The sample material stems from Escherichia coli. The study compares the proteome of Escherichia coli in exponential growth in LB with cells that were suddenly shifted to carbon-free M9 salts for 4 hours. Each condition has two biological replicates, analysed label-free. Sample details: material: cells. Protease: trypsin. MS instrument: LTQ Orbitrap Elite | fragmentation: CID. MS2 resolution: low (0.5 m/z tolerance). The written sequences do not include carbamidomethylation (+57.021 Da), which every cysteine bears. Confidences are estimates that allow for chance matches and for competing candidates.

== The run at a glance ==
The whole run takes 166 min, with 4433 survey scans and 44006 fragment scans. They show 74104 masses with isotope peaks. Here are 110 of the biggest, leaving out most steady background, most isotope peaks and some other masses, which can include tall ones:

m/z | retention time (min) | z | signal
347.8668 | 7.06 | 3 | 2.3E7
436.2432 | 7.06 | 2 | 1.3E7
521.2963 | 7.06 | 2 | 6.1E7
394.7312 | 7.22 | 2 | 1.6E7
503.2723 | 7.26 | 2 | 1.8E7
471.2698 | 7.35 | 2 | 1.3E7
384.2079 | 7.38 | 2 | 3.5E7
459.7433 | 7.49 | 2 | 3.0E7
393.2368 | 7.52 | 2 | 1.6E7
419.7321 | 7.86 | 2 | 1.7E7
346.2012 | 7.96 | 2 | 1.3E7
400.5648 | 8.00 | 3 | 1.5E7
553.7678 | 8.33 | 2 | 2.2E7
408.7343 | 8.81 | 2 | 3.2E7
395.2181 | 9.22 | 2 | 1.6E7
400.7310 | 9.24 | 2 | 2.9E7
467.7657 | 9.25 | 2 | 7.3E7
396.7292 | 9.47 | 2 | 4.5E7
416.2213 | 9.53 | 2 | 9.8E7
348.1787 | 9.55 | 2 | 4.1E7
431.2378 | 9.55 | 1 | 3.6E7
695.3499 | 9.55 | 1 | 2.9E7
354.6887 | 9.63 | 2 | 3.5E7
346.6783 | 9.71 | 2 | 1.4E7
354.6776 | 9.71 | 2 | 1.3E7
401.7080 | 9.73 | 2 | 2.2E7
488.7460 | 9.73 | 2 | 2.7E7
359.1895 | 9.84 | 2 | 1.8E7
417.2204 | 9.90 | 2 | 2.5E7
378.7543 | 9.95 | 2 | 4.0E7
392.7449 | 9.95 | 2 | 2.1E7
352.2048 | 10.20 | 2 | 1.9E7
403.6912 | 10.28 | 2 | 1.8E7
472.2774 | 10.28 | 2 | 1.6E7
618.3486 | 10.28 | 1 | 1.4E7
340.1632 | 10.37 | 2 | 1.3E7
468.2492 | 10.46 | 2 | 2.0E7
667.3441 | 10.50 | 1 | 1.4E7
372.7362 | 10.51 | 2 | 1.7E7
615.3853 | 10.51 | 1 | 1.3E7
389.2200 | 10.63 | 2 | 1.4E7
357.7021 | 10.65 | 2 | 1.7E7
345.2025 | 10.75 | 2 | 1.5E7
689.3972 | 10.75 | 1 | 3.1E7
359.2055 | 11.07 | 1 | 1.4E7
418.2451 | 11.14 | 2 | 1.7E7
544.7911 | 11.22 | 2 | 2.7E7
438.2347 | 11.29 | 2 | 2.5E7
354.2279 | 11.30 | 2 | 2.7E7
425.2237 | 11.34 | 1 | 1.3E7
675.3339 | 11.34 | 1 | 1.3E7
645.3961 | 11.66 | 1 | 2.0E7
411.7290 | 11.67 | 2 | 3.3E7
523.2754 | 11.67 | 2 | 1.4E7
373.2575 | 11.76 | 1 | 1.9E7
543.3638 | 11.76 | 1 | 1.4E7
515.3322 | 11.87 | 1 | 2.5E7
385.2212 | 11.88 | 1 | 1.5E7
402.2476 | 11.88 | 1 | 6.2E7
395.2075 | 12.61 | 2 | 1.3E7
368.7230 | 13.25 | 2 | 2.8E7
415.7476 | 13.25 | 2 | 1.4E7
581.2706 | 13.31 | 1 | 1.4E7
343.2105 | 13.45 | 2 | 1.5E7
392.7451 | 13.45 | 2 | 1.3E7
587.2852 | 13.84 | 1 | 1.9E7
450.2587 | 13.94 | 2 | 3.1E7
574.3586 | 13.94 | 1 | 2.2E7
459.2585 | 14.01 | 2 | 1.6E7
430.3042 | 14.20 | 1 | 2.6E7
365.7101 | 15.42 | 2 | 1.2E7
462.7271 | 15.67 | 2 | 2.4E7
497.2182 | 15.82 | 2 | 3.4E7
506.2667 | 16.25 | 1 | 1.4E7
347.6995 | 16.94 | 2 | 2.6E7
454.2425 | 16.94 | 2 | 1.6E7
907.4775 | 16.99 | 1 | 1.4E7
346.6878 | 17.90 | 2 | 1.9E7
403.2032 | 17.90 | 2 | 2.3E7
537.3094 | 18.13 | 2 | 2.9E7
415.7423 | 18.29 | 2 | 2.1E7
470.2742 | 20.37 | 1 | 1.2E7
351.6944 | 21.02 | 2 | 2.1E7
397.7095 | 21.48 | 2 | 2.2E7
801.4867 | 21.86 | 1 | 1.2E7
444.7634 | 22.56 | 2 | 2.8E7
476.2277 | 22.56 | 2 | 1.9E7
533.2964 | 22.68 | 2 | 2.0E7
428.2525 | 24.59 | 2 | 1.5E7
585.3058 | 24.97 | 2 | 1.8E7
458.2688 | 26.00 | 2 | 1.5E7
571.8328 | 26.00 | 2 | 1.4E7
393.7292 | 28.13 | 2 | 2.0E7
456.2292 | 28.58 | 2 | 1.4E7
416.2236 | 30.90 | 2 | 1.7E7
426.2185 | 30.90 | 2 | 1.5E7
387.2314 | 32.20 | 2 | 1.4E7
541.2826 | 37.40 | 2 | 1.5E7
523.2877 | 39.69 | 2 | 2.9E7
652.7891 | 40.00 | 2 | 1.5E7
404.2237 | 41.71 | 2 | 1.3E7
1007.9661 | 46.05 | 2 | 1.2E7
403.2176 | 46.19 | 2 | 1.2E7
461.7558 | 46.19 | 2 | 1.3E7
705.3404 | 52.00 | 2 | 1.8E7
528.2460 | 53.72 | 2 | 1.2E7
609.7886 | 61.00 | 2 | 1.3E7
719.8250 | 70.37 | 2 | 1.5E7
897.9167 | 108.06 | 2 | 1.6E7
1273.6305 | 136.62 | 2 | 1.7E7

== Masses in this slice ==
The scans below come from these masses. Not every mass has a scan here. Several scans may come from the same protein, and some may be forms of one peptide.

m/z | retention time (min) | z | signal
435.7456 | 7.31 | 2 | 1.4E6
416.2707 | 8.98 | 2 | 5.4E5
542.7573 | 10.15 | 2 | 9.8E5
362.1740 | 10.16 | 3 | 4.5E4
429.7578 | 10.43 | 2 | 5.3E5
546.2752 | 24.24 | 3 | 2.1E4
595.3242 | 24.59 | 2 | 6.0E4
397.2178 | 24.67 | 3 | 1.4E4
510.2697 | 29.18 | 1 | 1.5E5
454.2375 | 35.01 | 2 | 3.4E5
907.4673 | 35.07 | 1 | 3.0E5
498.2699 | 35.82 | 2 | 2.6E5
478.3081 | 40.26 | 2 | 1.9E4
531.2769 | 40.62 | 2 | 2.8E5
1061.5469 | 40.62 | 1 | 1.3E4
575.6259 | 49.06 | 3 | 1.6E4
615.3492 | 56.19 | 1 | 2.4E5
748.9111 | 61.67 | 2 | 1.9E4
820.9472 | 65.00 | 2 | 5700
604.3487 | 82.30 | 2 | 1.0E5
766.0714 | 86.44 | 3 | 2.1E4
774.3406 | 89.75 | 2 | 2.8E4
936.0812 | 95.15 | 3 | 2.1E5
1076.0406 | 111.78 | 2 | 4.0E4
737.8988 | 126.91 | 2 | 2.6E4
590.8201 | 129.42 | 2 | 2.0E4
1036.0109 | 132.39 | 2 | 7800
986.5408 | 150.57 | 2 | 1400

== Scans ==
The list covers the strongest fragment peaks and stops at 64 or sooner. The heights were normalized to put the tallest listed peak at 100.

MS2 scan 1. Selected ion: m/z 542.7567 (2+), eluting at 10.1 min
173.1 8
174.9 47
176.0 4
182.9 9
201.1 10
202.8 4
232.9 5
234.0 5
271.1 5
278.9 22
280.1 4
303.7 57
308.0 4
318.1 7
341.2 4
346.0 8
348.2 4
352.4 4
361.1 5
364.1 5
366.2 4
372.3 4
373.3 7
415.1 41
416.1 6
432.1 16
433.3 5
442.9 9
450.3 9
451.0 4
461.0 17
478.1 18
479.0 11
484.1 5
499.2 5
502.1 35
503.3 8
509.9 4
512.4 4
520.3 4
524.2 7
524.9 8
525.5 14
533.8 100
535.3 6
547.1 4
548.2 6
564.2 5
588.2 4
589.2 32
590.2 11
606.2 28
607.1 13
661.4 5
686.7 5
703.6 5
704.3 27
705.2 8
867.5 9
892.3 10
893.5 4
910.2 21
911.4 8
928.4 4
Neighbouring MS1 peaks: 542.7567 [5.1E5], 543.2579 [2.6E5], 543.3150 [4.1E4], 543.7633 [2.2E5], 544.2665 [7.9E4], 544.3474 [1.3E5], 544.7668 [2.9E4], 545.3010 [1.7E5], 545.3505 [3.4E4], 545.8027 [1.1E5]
Peak labels: 174.9 (y1 +R); 432.1 (y3 +TR); 606.2 (y5 +SS); 303.7 (y5++); 361.1 (y6++ +D); 442.9 (y7++ +Y); 478.1 (y8++ +A); 201.1 (b2 +EA); 364.1 (b3 +Y); 910.2 (b8); 415.1 (y3-NH3); 502.1 (y4-NH3); 588.2 (y5-H2O); 589.2 (y5-NH3); 704.3 (y6-NH3); 182.9 (b2-H2O); 346.0 (b3-H2O); 461.0 (b4-H2O); 892.3 (b8-H2O); 173.1 (a2); 533.8 (p-H2O++); 416.1 (y3-NH3 isotope); 433.3 (y3 isotope); 503.3 (y4-NH3 isotope); 590.2 (y5-NH3 isotope); 607.1 (y5 isotope); 705.2 (y6-NH3 isotope); 911.4 (b8 isotope)
Putative peptide: EAYDSSTRR (prob. 98%)
Protein: GTPase Der (der, P0A6P6)

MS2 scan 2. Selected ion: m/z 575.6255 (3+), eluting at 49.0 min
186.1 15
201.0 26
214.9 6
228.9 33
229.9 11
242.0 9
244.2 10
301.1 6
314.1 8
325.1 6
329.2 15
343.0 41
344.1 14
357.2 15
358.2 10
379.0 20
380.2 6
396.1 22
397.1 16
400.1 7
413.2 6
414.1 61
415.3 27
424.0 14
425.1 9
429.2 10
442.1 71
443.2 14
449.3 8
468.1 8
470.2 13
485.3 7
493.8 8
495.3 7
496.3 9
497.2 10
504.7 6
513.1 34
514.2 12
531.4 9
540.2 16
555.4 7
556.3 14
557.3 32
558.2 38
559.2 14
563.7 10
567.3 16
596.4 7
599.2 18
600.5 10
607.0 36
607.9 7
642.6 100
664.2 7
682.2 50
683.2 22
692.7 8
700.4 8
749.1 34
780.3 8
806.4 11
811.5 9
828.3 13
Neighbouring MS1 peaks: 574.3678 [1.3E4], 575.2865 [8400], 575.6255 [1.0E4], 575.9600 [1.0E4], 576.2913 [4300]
Peak labels: 556.3 (y9++); 607.0 (y10++ +T); 642.6 (y11++ +A); 749.1 (y13++ +NV); 806.4 (y14++ +D); 228.9 (b2 +LD); 343.0 (b3 +N); 442.1 (b4 +V); 314.1 (y2-NH3); 325.1 (b3-H2O); 424.0 (b4-H2O); 201.0 (a2); 513.1 (b5 or y8++); 443.2 (b4 isotope)
Putative peptide: LDNVATSNSSIEYRR (prob. 90%)
Protein: LPS-assembly protein LptD (lptD, P31554)

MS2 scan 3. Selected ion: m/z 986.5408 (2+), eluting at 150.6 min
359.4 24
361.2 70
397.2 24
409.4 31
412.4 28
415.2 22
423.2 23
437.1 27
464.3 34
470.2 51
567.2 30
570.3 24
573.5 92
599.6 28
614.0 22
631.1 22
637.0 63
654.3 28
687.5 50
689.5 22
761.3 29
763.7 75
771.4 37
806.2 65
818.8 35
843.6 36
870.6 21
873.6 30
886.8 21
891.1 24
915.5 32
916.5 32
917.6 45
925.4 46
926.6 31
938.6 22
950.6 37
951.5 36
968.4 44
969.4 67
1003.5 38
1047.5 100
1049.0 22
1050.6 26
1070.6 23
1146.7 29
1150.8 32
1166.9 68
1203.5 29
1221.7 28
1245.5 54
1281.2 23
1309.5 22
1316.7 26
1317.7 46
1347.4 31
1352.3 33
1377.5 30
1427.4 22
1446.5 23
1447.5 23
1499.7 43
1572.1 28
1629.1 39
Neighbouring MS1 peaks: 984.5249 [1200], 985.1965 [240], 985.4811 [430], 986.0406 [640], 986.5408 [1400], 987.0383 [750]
Peak labels: nothing assigned
Putative peptide: no reliable match

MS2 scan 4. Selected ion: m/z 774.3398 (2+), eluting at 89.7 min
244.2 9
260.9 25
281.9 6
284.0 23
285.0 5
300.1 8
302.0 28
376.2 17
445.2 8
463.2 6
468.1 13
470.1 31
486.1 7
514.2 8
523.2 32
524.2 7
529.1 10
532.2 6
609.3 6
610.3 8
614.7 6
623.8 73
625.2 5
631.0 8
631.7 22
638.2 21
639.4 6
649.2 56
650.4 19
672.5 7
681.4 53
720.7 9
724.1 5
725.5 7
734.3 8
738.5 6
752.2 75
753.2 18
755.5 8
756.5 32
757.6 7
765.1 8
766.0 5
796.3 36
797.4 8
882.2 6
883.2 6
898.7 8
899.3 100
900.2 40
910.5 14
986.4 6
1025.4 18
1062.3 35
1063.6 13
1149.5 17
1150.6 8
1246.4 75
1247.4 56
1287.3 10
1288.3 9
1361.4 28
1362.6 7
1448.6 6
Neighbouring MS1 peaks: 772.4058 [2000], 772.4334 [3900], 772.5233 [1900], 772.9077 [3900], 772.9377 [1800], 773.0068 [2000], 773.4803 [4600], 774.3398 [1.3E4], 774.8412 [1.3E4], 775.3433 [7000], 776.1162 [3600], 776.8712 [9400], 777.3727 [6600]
Peak labels: 260.9 (y2 +NK); 376.2 (y3 +D); 523.2 (y4 +F); 638.2 (y5 +D); 752.2 (y6 +N); 899.3 (y7 +F); 1062.3 (y8 +Y); 1149.5 (y9 +S); 1246.4 (y10 +P); 623.8 (y10++); 1361.4 (y11 +D); 681.4 (y11++); 1448.6 (y12 +S); 302.0 (b3 +VSD); 486.1 (b5 +PS); 649.2 (b6 +Y); 796.3 (b7 +F); 910.5 (b8 +N); 1025.4 (b9 +D); 1287.3 (b11 +FD); 244.2 (y2-NH3); 734.3 (y6-H2O); 614.7 (y10-H2O++); 284.0 (b3-H2O); 468.1 (b5-H2O); 524.2 (y4 isotope); 650.4 (b6 isotope); 753.2 (y6 isotope); 797.4 (b7 isotope); 900.2 (y7 isotope); 1150.6 (y9 isotope); 1247.4 (y10 isotope); 1288.3 (b11 isotope); 1362.6 (y11 isotope)
Putative peptide: VSDPSYFNDFDNK (prob. 99%)
Protein: LPS-assembly protein LptD (lptD, P31554)

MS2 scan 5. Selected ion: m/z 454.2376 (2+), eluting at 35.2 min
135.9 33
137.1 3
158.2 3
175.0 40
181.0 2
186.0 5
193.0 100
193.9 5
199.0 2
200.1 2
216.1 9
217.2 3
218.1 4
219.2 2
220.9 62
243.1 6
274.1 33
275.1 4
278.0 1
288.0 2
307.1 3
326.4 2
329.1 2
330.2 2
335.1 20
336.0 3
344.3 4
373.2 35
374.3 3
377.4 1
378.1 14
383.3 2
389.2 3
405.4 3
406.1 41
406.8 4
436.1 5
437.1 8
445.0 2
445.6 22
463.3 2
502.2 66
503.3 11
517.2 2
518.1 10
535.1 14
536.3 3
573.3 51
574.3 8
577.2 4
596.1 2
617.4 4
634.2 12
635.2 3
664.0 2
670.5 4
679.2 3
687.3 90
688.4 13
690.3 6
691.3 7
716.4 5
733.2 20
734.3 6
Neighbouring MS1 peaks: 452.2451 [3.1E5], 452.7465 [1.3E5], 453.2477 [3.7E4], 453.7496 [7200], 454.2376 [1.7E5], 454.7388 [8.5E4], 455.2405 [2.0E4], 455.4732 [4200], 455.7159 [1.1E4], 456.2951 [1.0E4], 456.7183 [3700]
Peak labels: 175.0 (y1 +R); 274.1 (y2 +V); 373.2 (y3 +V); 502.2 (y4 +E); 573.3 (y5 +A); 687.3 (y6 +N); 220.9 (b2 +GY); 335.1 (b3 +N); 406.1 (b4 +A); 535.1 (b5 +E); 634.2 (b6 +V); 733.2 (b7 +V); 517.2 (b5-H2O); 518.1 (b5-NH3); 193.0 (a2); 307.1 (a3); 378.1 (a4); 135.9 (immonium Y); 374.3 (y3 isotope); 503.3 (y4 isotope); 574.3 (y5 isotope); 635.2 (b6 isotope); 688.4 (y6 isotope); 734.3 (b7 isotope)
Putative peptide: GYNAEVVR (prob. 99%)
Protein: Uncharacterized protein YdcH (ydcH, P0ACW6)

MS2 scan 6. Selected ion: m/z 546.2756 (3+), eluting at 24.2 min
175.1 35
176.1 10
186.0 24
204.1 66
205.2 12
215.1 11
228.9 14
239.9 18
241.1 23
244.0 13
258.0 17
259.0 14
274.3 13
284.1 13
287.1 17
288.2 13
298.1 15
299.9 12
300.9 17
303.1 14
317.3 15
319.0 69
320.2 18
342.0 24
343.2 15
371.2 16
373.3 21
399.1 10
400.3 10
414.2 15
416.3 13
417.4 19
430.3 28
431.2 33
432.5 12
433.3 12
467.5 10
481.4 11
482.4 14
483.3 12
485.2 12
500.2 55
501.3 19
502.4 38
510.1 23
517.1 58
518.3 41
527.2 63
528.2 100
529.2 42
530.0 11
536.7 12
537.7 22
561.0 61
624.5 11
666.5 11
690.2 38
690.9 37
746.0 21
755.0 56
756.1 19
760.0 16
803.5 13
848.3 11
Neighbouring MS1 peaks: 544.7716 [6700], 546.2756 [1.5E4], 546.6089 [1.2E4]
Relative to scan 5, this peptide measures about 729.34 Da heavier. The peaks in common include scan 5's y1, y2, y3 and y4.
Peak labels: 175.1 (y1 +R); 274.3 (y2 +V); 373.3 (y3 +V); 502.4 (y4 +E); 561.0 (y10++); 690.2 (y13++ +GSD); 755.0 (y14++ +E); 517.1 (b5); 298.1 (b3-NH3); 500.2 (b5-NH3); 287.1 (a3 or y5++); 501.3 (b5-NH3 isotope)
Putative peptide: KEGSDGRGYNAEVVR (prob. 99%)
Protein: Uncharacterized protein YdcH (ydcH, P0ACW6)

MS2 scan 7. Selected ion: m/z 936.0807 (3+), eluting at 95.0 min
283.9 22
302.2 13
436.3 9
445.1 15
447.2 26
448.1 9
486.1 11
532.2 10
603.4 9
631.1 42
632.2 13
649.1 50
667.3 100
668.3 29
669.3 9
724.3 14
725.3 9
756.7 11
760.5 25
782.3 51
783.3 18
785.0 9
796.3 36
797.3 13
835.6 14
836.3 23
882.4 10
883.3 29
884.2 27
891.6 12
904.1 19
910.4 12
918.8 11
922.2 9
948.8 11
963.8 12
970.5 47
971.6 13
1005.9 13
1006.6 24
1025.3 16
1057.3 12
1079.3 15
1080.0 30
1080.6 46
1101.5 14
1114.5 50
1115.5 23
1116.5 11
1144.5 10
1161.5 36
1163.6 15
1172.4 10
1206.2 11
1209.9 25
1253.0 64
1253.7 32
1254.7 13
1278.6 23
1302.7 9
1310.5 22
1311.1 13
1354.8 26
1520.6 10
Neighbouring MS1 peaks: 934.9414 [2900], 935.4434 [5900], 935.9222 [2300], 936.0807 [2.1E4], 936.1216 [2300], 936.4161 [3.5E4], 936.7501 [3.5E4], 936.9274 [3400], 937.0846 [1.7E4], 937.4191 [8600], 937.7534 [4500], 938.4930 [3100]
Against scan 4, this peptide measures about 1258.56 Da heavier. Recurring here: scan 4's b3, b5, b6, b7 and b9. Moved by the same mass, divided by the ion's charge: that scan's y10++ to 1253.0 (y22++ here), y11++ to 1310.5 (y23++ here).
Peak labels: 447.2 (y4); 667.3 (y6 +GY); 782.3 (y7 +D); 883.3 (y8 +T); 970.5 (y9 +S); 1114.5 (y11 +GS); 760.5 (y14++ +NKY); 891.6 (y16++ +FD); 948.8 (y17++ +D); 1005.9 (y18++ +N); 1079.3 (y19++ +F); 1253.0 (y22++ +PSY); 1310.5 (y23++ +D); 302.2 (b3 +VSD); 486.1 (b5 +PS); 649.1 (b6 +Y); 796.3 (b7 +F); 1025.3 (b9 +ND); 1172.4 (b10 +F); 918.8 (b16++); 1144.5 (a10); 882.4 (y16-H2O++ or a8); 448.1 (y4 isotope); 668.3 (y6 isotope); 783.3 (y7 isotope); 797.3 (b7 isotope); 971.6 (y9 isotope); 1115.5 (y11 isotope)
Putative peptide: VSDPSYFNDFDNKYGSSTDGYATQK (prob. 99%)
Protein: LPS-assembly protein LptD (lptD, P31554)

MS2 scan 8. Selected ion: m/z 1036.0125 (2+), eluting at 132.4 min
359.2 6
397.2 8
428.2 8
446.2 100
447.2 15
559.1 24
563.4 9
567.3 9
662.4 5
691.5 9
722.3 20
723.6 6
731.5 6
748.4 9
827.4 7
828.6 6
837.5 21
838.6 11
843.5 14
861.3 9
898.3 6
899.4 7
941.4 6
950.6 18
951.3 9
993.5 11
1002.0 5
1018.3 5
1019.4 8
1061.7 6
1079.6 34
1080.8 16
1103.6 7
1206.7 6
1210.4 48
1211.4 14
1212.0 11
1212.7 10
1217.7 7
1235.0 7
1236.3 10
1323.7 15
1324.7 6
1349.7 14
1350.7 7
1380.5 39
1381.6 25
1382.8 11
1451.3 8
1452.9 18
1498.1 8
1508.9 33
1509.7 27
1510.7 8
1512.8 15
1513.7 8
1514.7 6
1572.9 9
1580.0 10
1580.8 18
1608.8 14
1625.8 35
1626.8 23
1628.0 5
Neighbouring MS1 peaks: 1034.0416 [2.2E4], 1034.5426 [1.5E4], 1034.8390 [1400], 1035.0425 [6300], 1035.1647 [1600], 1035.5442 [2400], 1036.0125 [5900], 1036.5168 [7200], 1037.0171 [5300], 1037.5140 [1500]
Peak labels: 446.2 (y4); 559.1 (y5 +L); 722.3 (y6 +Y); 837.5 (y7 +D); 950.6 (y8 +L); 1079.6 (y9 +E); 1210.4 (y10 +M); 1323.7 (y11 +L); 662.4 (y11++); 1380.5 (y12 +G); 1508.9 (y14 +GA); 1580.0 (y15 +A); 563.4 (b5); 691.5 (b7 +GA); 748.4 (b8 +G); 861.3 (b9 +L); 1349.7 (b13); 1512.8 (b14 +Y); 1625.8 (b15 +L); 428.2 (y4-H2O); 1061.7 (y9-H2O); 731.5 (b8-NH3); 843.5 (b9-H2O); 1103.6 (b11-H2O); 1217.7 (b12-NH3); 1608.8 (b15-NH3); 1206.7 (a12); 447.2 (y4 isotope); 838.6 (y7 isotope); 1211.4 (y10 isotope); 1324.7 (y11 isotope); 1350.7 (b13 isotope); 1381.6 (y12 isotope); 1509.7 (y14 isotope); 1513.7 (b14 isotope); 1626.8 (b15 isotope)
Putative peptide: YLSQAGAGLMELDYLPSDK (prob. 99%)
Protein: LPS-assembly protein LptD (lptD, P31554)

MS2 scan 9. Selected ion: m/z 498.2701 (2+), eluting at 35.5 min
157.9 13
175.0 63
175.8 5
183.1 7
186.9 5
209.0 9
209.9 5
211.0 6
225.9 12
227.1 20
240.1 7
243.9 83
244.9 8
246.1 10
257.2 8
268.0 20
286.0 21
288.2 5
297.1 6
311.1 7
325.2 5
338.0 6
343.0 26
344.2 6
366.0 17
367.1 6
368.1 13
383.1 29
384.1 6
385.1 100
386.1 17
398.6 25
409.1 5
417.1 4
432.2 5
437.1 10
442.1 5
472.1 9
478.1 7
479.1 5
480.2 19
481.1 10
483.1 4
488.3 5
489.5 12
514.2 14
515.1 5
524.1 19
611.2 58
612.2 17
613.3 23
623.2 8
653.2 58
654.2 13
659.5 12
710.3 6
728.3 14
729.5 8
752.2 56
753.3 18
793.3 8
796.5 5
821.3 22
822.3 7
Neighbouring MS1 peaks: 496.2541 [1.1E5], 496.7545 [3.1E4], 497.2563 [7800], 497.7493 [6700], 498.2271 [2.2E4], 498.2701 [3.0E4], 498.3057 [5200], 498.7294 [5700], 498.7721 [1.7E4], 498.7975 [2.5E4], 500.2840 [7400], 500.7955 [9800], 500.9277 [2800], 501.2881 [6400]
Peak labels: 175.0 (y1 +R); 288.2 (y2 +I); 385.1 (y3 +P); 514.2 (y4 +E); 613.3 (y5 +V); 728.3 (y6 +D); 268.0 (b2 +[Gln->pyro-Glu]-QR); 383.1 (b3 +D); 611.2 (b5 +VE); 821.3 (b7 +PI); 710.3 (y6-H2O); 366.0 (b3-NH3); 240.1 (a2); 793.3 (a7); 384.1 (b3 isotope); 386.1 (y3 isotope); 515.1 (y4 isotope); 612.2 (b5 isotope); 729.5 (y6 isotope); 822.3 (b7 isotope)
Putative peptide: [Gln->pyro-Glu]-QRDVEPIR (prob. 99%)
Protein: Dual-action ribosomal maturation protein DarP (darP, P0A8X1)

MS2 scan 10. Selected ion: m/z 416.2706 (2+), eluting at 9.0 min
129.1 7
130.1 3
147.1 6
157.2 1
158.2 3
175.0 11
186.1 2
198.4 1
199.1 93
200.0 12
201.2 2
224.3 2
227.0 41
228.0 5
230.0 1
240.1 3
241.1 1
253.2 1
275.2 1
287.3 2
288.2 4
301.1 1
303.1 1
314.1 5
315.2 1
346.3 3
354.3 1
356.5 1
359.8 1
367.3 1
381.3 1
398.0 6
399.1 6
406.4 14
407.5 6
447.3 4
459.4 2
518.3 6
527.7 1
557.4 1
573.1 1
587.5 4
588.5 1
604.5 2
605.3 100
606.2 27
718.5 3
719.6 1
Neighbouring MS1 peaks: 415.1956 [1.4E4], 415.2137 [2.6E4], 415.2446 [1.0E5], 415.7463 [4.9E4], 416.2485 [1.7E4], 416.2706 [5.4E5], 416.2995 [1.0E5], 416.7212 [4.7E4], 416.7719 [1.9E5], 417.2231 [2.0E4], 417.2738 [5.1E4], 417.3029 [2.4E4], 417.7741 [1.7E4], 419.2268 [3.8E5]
Peak labels: 147.1 (y1 +K); 346.3 (y3 +AK); 447.3 (y4 +T); 518.3 (y5 +A); 605.3 (y6 +S); 718.5 (y7 +I); 227.0 (b2 +II); 314.1 (b3 +S); 129.1 (y1-H2O); 199.1 (a2); 606.2 (y6 isotope); 719.6 (y7 isotope)
Putative peptide: IISATAKK (prob. 99%)
Protein: Beta-ketoacyl-[acyl-carrier-protein] synthase III (fabH, P0A6R2)

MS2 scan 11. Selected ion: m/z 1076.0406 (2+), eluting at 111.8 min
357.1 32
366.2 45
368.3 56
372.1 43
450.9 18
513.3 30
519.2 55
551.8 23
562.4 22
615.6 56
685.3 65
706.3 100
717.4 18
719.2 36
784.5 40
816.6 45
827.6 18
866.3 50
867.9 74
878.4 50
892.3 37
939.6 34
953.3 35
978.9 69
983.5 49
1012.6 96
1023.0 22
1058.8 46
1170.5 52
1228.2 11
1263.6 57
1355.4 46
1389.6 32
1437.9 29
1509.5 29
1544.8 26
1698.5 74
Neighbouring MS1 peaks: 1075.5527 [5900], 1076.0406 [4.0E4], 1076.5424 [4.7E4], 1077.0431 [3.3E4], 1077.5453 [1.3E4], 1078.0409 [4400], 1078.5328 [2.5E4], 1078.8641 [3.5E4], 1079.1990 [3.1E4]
Peak labels: nothing assigned
Putative peptide: none found

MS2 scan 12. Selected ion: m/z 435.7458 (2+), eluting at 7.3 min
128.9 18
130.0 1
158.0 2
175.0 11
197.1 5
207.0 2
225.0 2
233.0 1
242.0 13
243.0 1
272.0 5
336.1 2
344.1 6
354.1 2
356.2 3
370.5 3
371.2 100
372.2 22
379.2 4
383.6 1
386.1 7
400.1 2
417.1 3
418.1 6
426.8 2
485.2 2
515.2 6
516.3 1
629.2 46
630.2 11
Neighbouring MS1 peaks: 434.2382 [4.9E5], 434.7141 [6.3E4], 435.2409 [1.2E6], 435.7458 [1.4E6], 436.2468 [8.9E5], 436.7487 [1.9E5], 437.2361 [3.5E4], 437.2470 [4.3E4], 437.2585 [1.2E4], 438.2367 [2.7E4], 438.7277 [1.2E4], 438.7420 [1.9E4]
Peak labels: 175.0 (y1 +R); 272.0 (y2 +P); 386.1 (y3 +N); 515.2 (y4 +E); 629.2 (y5 +N); 379.2 (y6++ +K); 242.0 (b2 +LK); 356.2 (b3 +N); 485.2 (b4 +E); 225.0 (b2-NH3); 426.8 (p-H2O++); 516.3 (y4 isotope); 630.2 (y5 isotope)
Putative peptide: LKNENPR (prob. 99%)
Protein: Uncharacterized protein YdcH (ydcH, P0ACW6)

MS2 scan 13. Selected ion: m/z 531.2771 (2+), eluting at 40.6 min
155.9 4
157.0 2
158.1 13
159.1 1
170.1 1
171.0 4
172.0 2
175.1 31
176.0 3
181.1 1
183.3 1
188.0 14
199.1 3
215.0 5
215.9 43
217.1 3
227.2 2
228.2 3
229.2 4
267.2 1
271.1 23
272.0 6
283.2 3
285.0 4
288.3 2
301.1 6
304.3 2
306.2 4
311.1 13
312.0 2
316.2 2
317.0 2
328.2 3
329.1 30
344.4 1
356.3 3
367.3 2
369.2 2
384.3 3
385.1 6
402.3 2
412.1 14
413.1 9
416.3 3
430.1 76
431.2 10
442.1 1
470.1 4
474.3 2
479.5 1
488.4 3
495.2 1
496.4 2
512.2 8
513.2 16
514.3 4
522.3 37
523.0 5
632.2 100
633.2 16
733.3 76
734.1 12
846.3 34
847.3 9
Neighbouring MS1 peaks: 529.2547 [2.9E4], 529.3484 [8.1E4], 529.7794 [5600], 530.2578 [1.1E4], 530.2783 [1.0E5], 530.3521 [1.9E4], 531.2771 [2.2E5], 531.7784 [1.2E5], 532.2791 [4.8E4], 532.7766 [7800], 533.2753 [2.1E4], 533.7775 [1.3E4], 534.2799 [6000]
Peak labels: 175.1 (y1 +R); 306.2 (y2 +M); 632.2 (y5 +PTQ); 733.3 (y6 +T); 846.3 (y7 +L); 215.9 (b2 +NT); 329.1 (b3 +L); 430.1 (b4 +T); 199.1 (b2-NH3); 311.1 (b3-H2O); 412.1 (b4-H2O); 188.0 (a2); 301.1 (a3); 522.3 (p-H2O++); 431.2 (b4 isotope); 633.2 (y5 isotope); 734.1 (y6 isotope); 847.3 (y7 isotope)
Putative peptide: NTLTPTQMR (prob. 99%)
Protein: GTPase Der (der, P0A6P6)

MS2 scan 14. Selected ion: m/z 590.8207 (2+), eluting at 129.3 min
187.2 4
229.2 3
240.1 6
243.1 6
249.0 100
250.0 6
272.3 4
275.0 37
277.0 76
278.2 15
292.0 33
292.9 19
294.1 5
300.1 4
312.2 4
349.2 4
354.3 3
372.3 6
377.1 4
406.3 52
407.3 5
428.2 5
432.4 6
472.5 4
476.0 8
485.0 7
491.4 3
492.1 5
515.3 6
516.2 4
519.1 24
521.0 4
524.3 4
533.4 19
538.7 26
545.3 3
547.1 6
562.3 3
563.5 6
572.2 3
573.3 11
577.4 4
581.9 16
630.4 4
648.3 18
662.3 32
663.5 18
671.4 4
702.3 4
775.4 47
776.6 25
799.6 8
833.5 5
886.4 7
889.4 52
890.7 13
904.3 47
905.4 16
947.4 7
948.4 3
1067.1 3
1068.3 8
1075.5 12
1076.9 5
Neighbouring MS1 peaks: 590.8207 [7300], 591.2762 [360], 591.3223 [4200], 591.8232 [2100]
Peak labels: 292.0 (y2 +WS); 533.4 (y4 +KL); 662.3 (y5 +E); 775.4 (y6 +L); 904.3 (y7 +E); 277.0 (b2 +LY); 406.3 (b3 +E); 519.1 (b4 +L); 648.3 (b5 +E); 889.4 (b7 +KL); 1075.5 (b8 +W); 515.3 (y4-H2O); 886.4 (y7-H2O); 249.0 (a2); 581.9 (p-H2O++); 407.3 (b3 isotope); 776.6 (y6 isotope); 905.4 (y7 isotope)
Putative peptide: LYELEKLWS (prob. 99%)
Protein: Ribosomal silencing factor RsfS (rsfS, P0AAT6)

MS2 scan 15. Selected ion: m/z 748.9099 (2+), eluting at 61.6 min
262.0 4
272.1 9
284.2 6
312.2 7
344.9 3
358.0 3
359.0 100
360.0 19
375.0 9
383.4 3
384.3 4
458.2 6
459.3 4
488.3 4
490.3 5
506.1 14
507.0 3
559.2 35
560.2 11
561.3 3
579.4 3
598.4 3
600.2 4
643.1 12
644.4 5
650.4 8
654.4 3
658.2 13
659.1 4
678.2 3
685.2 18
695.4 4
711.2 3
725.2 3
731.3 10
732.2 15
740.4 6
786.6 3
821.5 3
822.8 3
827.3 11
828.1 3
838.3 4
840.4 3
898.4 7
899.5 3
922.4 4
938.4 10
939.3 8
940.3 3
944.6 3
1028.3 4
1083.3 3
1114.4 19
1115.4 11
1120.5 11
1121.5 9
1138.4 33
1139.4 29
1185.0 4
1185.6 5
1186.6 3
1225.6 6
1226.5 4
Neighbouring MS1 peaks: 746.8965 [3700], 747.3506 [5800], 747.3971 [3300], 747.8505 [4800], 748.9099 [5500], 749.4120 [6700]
Peak labels: 272.1 (y2 +PR); 359.0 (y3 +S); 458.2 (y4 +V); 559.2 (y5 +T); 658.2 (y6 +V); 1114.4 (y11); 1185.6 (y12 +A); 312.2 (b3 +VVL); 711.2 (b8); 938.4 (b10 +QV); 1138.4 (b12 +TV); 1225.6 (b13 +S); 1120.5 (b12-H2O); 284.2 (a3); 360.0 (y3 isotope); 560.2 (y5 isotope); 659.1 (y6 isotope); 1115.4 (y11 isotope); 1139.4 (b12 isotope); 1186.6 (y12 isotope); 1226.5 (b13 isotope)
Putative peptide: VVLASN[Ammonia-loss]GSQVTVSPR (prob. 65%)
Protein: Outer membrane lipoprotein SlyB (slyB, P0A906), if the peptide is right

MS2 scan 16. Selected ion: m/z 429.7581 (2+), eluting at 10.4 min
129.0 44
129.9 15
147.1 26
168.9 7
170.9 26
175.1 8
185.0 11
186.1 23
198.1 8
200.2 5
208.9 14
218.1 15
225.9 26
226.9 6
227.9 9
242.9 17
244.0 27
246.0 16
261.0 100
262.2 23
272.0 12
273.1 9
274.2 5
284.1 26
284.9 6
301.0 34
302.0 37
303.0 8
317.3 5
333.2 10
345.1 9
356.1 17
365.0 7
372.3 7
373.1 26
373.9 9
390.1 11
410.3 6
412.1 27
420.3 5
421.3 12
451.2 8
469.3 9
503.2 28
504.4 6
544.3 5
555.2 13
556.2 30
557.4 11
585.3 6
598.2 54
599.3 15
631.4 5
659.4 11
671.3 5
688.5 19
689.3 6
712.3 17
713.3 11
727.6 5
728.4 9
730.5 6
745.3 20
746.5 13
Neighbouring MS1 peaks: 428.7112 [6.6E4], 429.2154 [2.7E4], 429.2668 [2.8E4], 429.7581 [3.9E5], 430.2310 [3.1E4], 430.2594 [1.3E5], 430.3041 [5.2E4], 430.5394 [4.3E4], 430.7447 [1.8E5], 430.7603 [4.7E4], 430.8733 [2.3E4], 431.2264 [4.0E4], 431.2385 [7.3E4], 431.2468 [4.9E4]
Peak labels: 147.1 (y1 +K); 261.0 (y2 +N); 390.1 (y3 +E); 503.2 (y4 +L); 631.4 (y5 +K); 745.3 (y7 +GG); 170.9 (b2 +LG); 227.9 (b3 +G); 356.1 (b4 +K); 469.3 (b5 +L); 598.2 (b6 +E); 712.3 (b7 +N); 129.0 (y1-H2O); 244.0 (y2-NH3); 671.3 (y6-NH3); 451.2 (b5-H2O); 373.1 (y3-NH3 or y7++); 504.4 (y4 isotope); 599.3 (b6 isotope)
Putative peptide: LGGKLENK (prob. 99%)
Protein: Ecotin (eco, P23827)

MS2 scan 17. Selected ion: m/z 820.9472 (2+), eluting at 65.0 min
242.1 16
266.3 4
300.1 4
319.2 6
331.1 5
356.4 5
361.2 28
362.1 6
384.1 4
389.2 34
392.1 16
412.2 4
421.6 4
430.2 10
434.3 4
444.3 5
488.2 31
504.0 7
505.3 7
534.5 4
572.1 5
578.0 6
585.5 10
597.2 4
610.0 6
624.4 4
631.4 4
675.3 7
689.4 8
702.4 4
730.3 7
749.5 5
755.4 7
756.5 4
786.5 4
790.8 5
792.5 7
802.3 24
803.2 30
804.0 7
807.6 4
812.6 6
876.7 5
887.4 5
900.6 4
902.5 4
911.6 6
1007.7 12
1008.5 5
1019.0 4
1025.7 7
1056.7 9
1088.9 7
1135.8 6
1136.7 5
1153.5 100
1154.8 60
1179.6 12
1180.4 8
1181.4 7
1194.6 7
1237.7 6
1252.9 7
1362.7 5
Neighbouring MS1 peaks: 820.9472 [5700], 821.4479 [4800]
Peak labels: 319.2 (y3 +TAK); 730.3 (y7); 1056.7 (y10 +GIR); 1153.5 (y11 +P); 1252.9 (y12 +V); 242.1 (b3 +[Delta:H(2)C(2)]-SGA); 389.2 (b4 +F); 488.2 (b5 +V); 585.5 (b6 +P); 755.4 (b8 +GI); 911.6 (b9 +R); 1194.6 (b12 +PGE); 430.2 (y4-NH3); 624.4 (b7-H2O); 361.2 (a4); 756.5 (b8 isotope)
Putative peptide: [Delta:H(2)C(2)]-SGAFVPGIRPGEQTAK (prob. 85%)
Protein: Protein translocase subunit SecY (secY, P0AGA4)

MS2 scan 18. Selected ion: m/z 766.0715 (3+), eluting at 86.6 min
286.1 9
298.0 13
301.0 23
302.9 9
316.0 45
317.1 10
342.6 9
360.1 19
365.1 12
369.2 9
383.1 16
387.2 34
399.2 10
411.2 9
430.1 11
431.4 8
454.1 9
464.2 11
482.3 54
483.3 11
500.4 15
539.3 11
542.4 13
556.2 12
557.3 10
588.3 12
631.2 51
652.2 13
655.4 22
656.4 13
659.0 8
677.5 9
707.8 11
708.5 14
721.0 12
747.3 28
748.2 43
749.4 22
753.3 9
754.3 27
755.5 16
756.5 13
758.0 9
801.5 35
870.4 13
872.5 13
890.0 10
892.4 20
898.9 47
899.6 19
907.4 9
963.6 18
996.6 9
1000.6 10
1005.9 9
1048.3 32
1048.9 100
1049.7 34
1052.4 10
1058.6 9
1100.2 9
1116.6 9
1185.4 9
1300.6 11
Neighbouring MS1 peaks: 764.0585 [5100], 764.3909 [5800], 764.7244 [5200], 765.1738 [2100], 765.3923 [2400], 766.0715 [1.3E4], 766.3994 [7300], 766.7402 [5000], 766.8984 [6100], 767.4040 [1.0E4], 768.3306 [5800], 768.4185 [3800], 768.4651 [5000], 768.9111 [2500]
Peak labels: 301.0 (y3 +GPK); 542.4 (y5 +LK); 655.4 (y6 +I); 754.3 (y7 +V); 996.6 (y9 +NQ); 556.2 (y10++ +D); 870.4 (y15++); 898.9 (y16++ +G); 1048.9 (y19++ +DAL); 316.0 (b3 +TVD); 387.2 (b4 +A); 500.4 (b5 +L); 907.4 (b9); 454.1 (b9++); 1185.4 (b11 +YD); 1300.6 (b12 +D); 707.8 (b13++ +N); 411.2 (y4-H2O); 298.0 (b3-H2O); 369.2 (b4-H2O); 482.3 (b5-H2O); 539.3 (b6-H2O); 753.3 (b8-NH3); 483.3 (b5-H2O isotope); 755.5 (y7 isotope)
Putative peptide: TVDALGNVHYDDNQVILKGPK (prob. 99%)
Protein: LPS-assembly protein LptD (lptD, P31554)

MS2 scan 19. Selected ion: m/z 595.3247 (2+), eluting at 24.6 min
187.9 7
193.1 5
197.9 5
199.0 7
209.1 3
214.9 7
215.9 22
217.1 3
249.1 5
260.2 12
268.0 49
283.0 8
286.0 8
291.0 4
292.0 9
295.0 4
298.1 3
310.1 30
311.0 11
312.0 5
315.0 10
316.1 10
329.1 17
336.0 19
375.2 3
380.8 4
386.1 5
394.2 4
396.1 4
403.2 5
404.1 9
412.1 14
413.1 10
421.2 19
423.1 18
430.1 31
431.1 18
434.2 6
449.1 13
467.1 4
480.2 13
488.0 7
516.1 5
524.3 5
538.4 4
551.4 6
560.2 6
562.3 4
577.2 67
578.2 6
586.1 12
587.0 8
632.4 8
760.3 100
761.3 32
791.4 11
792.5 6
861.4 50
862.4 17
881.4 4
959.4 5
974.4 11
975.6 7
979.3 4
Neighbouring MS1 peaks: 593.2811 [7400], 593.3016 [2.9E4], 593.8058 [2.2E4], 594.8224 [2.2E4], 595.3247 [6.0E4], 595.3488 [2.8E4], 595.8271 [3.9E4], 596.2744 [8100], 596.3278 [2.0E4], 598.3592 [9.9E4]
Relative to scan 13, this peptide measures about 128.10 Da heavier. The peaks in common include scan 13's b2, b3 and b4. Shifted by that mass: that scan's y2 to 434.2 (y3 here), y5 to 760.3 (y6 here), y6 to 861.4 (y7 here), y7 to 974.4 (y8 here).
Peak labels: 434.2 (y3 +MRK); 562.3 (y4 +Q); 760.3 (y6 +PT); 861.4 (y7 +T); 974.4 (y8 +L); 215.9 (b2 +NT); 329.1 (b3 +L); 430.1 (b4 +T); 286.0 (y2-NH3); 197.9 (b2-H2O); 199.0 (b2-NH3); 412.1 (b4-H2O); 187.9 (a2); 586.1 (p-H2O++); 761.3 (y6 isotope); 862.4 (y7 isotope)
Putative peptide: NTLTPTQMRK (prob. 99%)
Protein: GTPase Der (der, P0A6P6)

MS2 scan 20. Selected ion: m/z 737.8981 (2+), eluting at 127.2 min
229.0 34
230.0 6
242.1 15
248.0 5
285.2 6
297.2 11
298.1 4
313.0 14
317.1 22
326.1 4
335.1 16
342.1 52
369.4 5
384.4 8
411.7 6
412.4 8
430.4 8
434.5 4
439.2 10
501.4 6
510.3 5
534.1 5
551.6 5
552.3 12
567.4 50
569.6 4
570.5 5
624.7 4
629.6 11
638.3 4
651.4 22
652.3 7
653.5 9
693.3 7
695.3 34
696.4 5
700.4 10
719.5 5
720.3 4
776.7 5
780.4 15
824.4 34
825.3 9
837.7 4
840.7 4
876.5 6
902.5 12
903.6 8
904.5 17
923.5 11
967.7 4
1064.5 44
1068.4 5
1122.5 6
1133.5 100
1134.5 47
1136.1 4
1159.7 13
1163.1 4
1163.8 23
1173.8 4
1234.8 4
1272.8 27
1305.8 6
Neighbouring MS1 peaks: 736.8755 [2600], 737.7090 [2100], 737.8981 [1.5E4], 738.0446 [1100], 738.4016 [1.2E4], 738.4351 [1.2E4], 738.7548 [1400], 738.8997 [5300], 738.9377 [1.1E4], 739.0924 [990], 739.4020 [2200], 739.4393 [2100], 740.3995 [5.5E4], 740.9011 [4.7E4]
Peak labels: nothing assigned
Putative peptide: no confident match

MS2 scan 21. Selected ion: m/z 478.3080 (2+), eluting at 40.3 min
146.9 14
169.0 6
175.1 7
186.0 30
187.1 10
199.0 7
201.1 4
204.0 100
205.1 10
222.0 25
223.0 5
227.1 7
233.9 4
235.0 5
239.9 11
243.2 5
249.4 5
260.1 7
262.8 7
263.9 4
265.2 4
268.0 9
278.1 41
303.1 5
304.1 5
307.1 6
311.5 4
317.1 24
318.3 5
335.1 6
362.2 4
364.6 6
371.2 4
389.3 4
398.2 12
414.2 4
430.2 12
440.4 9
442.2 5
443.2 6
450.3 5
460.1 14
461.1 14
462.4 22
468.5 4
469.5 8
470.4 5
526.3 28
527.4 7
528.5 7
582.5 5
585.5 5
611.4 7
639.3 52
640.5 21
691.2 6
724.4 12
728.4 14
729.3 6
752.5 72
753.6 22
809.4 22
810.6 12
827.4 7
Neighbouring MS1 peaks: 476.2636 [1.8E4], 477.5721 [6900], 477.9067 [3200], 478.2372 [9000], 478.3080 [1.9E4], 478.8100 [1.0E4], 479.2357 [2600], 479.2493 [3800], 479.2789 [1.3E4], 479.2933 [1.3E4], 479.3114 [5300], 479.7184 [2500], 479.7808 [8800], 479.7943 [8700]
Peak labels: 146.9 (y1 +K); 204.0 (y2 +G); 317.1 (y3 +I); 430.2 (y4 +L); 398.2 (b3 +RQL); 526.3 (b4 +Q); 639.3 (b5 +L); 752.5 (b6 +I); 809.4 (b7 +G); 186.0 (y2-H2O); 268.0 (b2-NH3); 724.4 (a6); 527.4 (b4 isotope); 640.5 (b5 isotope); 753.6 (b6 isotope)
Putative peptide: RQLQLIGK (prob. 99%)
Protein: Dual-action ribosomal maturation protein DarP (darP, P0A8X1)

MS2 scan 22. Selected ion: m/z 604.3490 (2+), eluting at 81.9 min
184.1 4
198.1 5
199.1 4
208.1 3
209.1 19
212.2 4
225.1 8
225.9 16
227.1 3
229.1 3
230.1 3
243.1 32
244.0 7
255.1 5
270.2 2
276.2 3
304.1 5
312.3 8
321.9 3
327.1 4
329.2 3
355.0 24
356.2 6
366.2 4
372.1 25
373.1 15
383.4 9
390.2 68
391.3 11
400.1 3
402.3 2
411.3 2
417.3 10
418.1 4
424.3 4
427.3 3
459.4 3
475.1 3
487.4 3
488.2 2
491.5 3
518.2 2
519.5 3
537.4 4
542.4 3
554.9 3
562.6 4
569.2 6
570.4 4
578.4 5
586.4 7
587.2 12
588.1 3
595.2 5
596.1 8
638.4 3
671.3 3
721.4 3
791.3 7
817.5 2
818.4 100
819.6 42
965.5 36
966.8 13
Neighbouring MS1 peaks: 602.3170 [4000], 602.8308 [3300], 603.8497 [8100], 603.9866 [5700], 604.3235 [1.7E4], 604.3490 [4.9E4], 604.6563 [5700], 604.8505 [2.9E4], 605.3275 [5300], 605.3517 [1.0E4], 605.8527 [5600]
Peak labels: nothing assigned
Putative peptide: no confident match

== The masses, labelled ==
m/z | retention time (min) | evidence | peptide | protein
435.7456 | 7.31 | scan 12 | LKNENPR | ydcH
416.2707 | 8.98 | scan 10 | IISATAKK | fabH
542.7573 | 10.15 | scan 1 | EAYDSSTRR | der
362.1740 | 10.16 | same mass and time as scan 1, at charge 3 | EAYDSSTRR | der
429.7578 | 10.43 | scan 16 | LGGKLENK | eco
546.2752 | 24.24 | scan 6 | KEGSDGRGYNAEVVR | ydcH
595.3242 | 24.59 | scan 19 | NTLTPTQMRK | der
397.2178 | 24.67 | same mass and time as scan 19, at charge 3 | NTLTPTQMRK | der
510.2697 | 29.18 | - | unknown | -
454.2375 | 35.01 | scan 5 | GYNAEVVR | ydcH
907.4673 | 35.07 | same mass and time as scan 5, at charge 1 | GYNAEVVR | ydcH
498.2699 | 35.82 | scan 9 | [Gln->pyro-Glu]-QRDVEPIR | darP
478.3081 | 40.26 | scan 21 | RQLQLIGK | darP
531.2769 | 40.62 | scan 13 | NTLTPTQMR | der
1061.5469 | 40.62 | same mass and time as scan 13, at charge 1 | NTLTPTQMR | der
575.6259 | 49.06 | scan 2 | LDNVATSNSSIEYRR | lptD
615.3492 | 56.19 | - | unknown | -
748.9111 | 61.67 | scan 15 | VVLASN[Ammonia-loss]GSQVTVSPR (uncertain) | slyB, if the peptide is right
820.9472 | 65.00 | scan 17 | [Delta:H(2)C(2)]-SGAFVPGIRPGEQTAK | secY
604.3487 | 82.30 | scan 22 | unknown | -
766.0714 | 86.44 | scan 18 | TVDALGNVHYDDNQVILKGPK | lptD
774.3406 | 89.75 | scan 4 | VSDPSYFNDFDNK | lptD
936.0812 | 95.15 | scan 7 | VSDPSYFNDFDNKYGSSTDGYATQK | lptD
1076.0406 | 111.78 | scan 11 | unknown | -
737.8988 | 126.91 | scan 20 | unknown | -
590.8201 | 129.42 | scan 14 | LYELEKLWS | rsfS
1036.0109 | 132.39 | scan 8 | YLSQAGAGLMELDYLPSDK | lptD
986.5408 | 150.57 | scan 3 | unknown | -

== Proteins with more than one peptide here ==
- Scans 1, 13 and 19: 3 peptides of GTPase Der (der, P0A6P6). These scans cover residues 370-378 and 469-478 of its 490 residues.
- Scans 2, 4, 7, 8 and 18: 5 peptides of LPS-assembly protein LptD (lptD, P31554). These scans cover residues 103-123, 278-296, 334-358 and 632-646 of its 784 residues.
- Scans 5, 6 and 12: 3 peptides of Uncharacterized protein YdcH (ydcH, P0ACW6). These scans cover residues 12-18 and 36-50 of its 74 residues.
- Scans 9 and 21: 2 peptides of Dual-action ribosomal maturation protein DarP (darP, P0A8X1). These scans cover residues 80-87 and 91-98 of its 183 residues.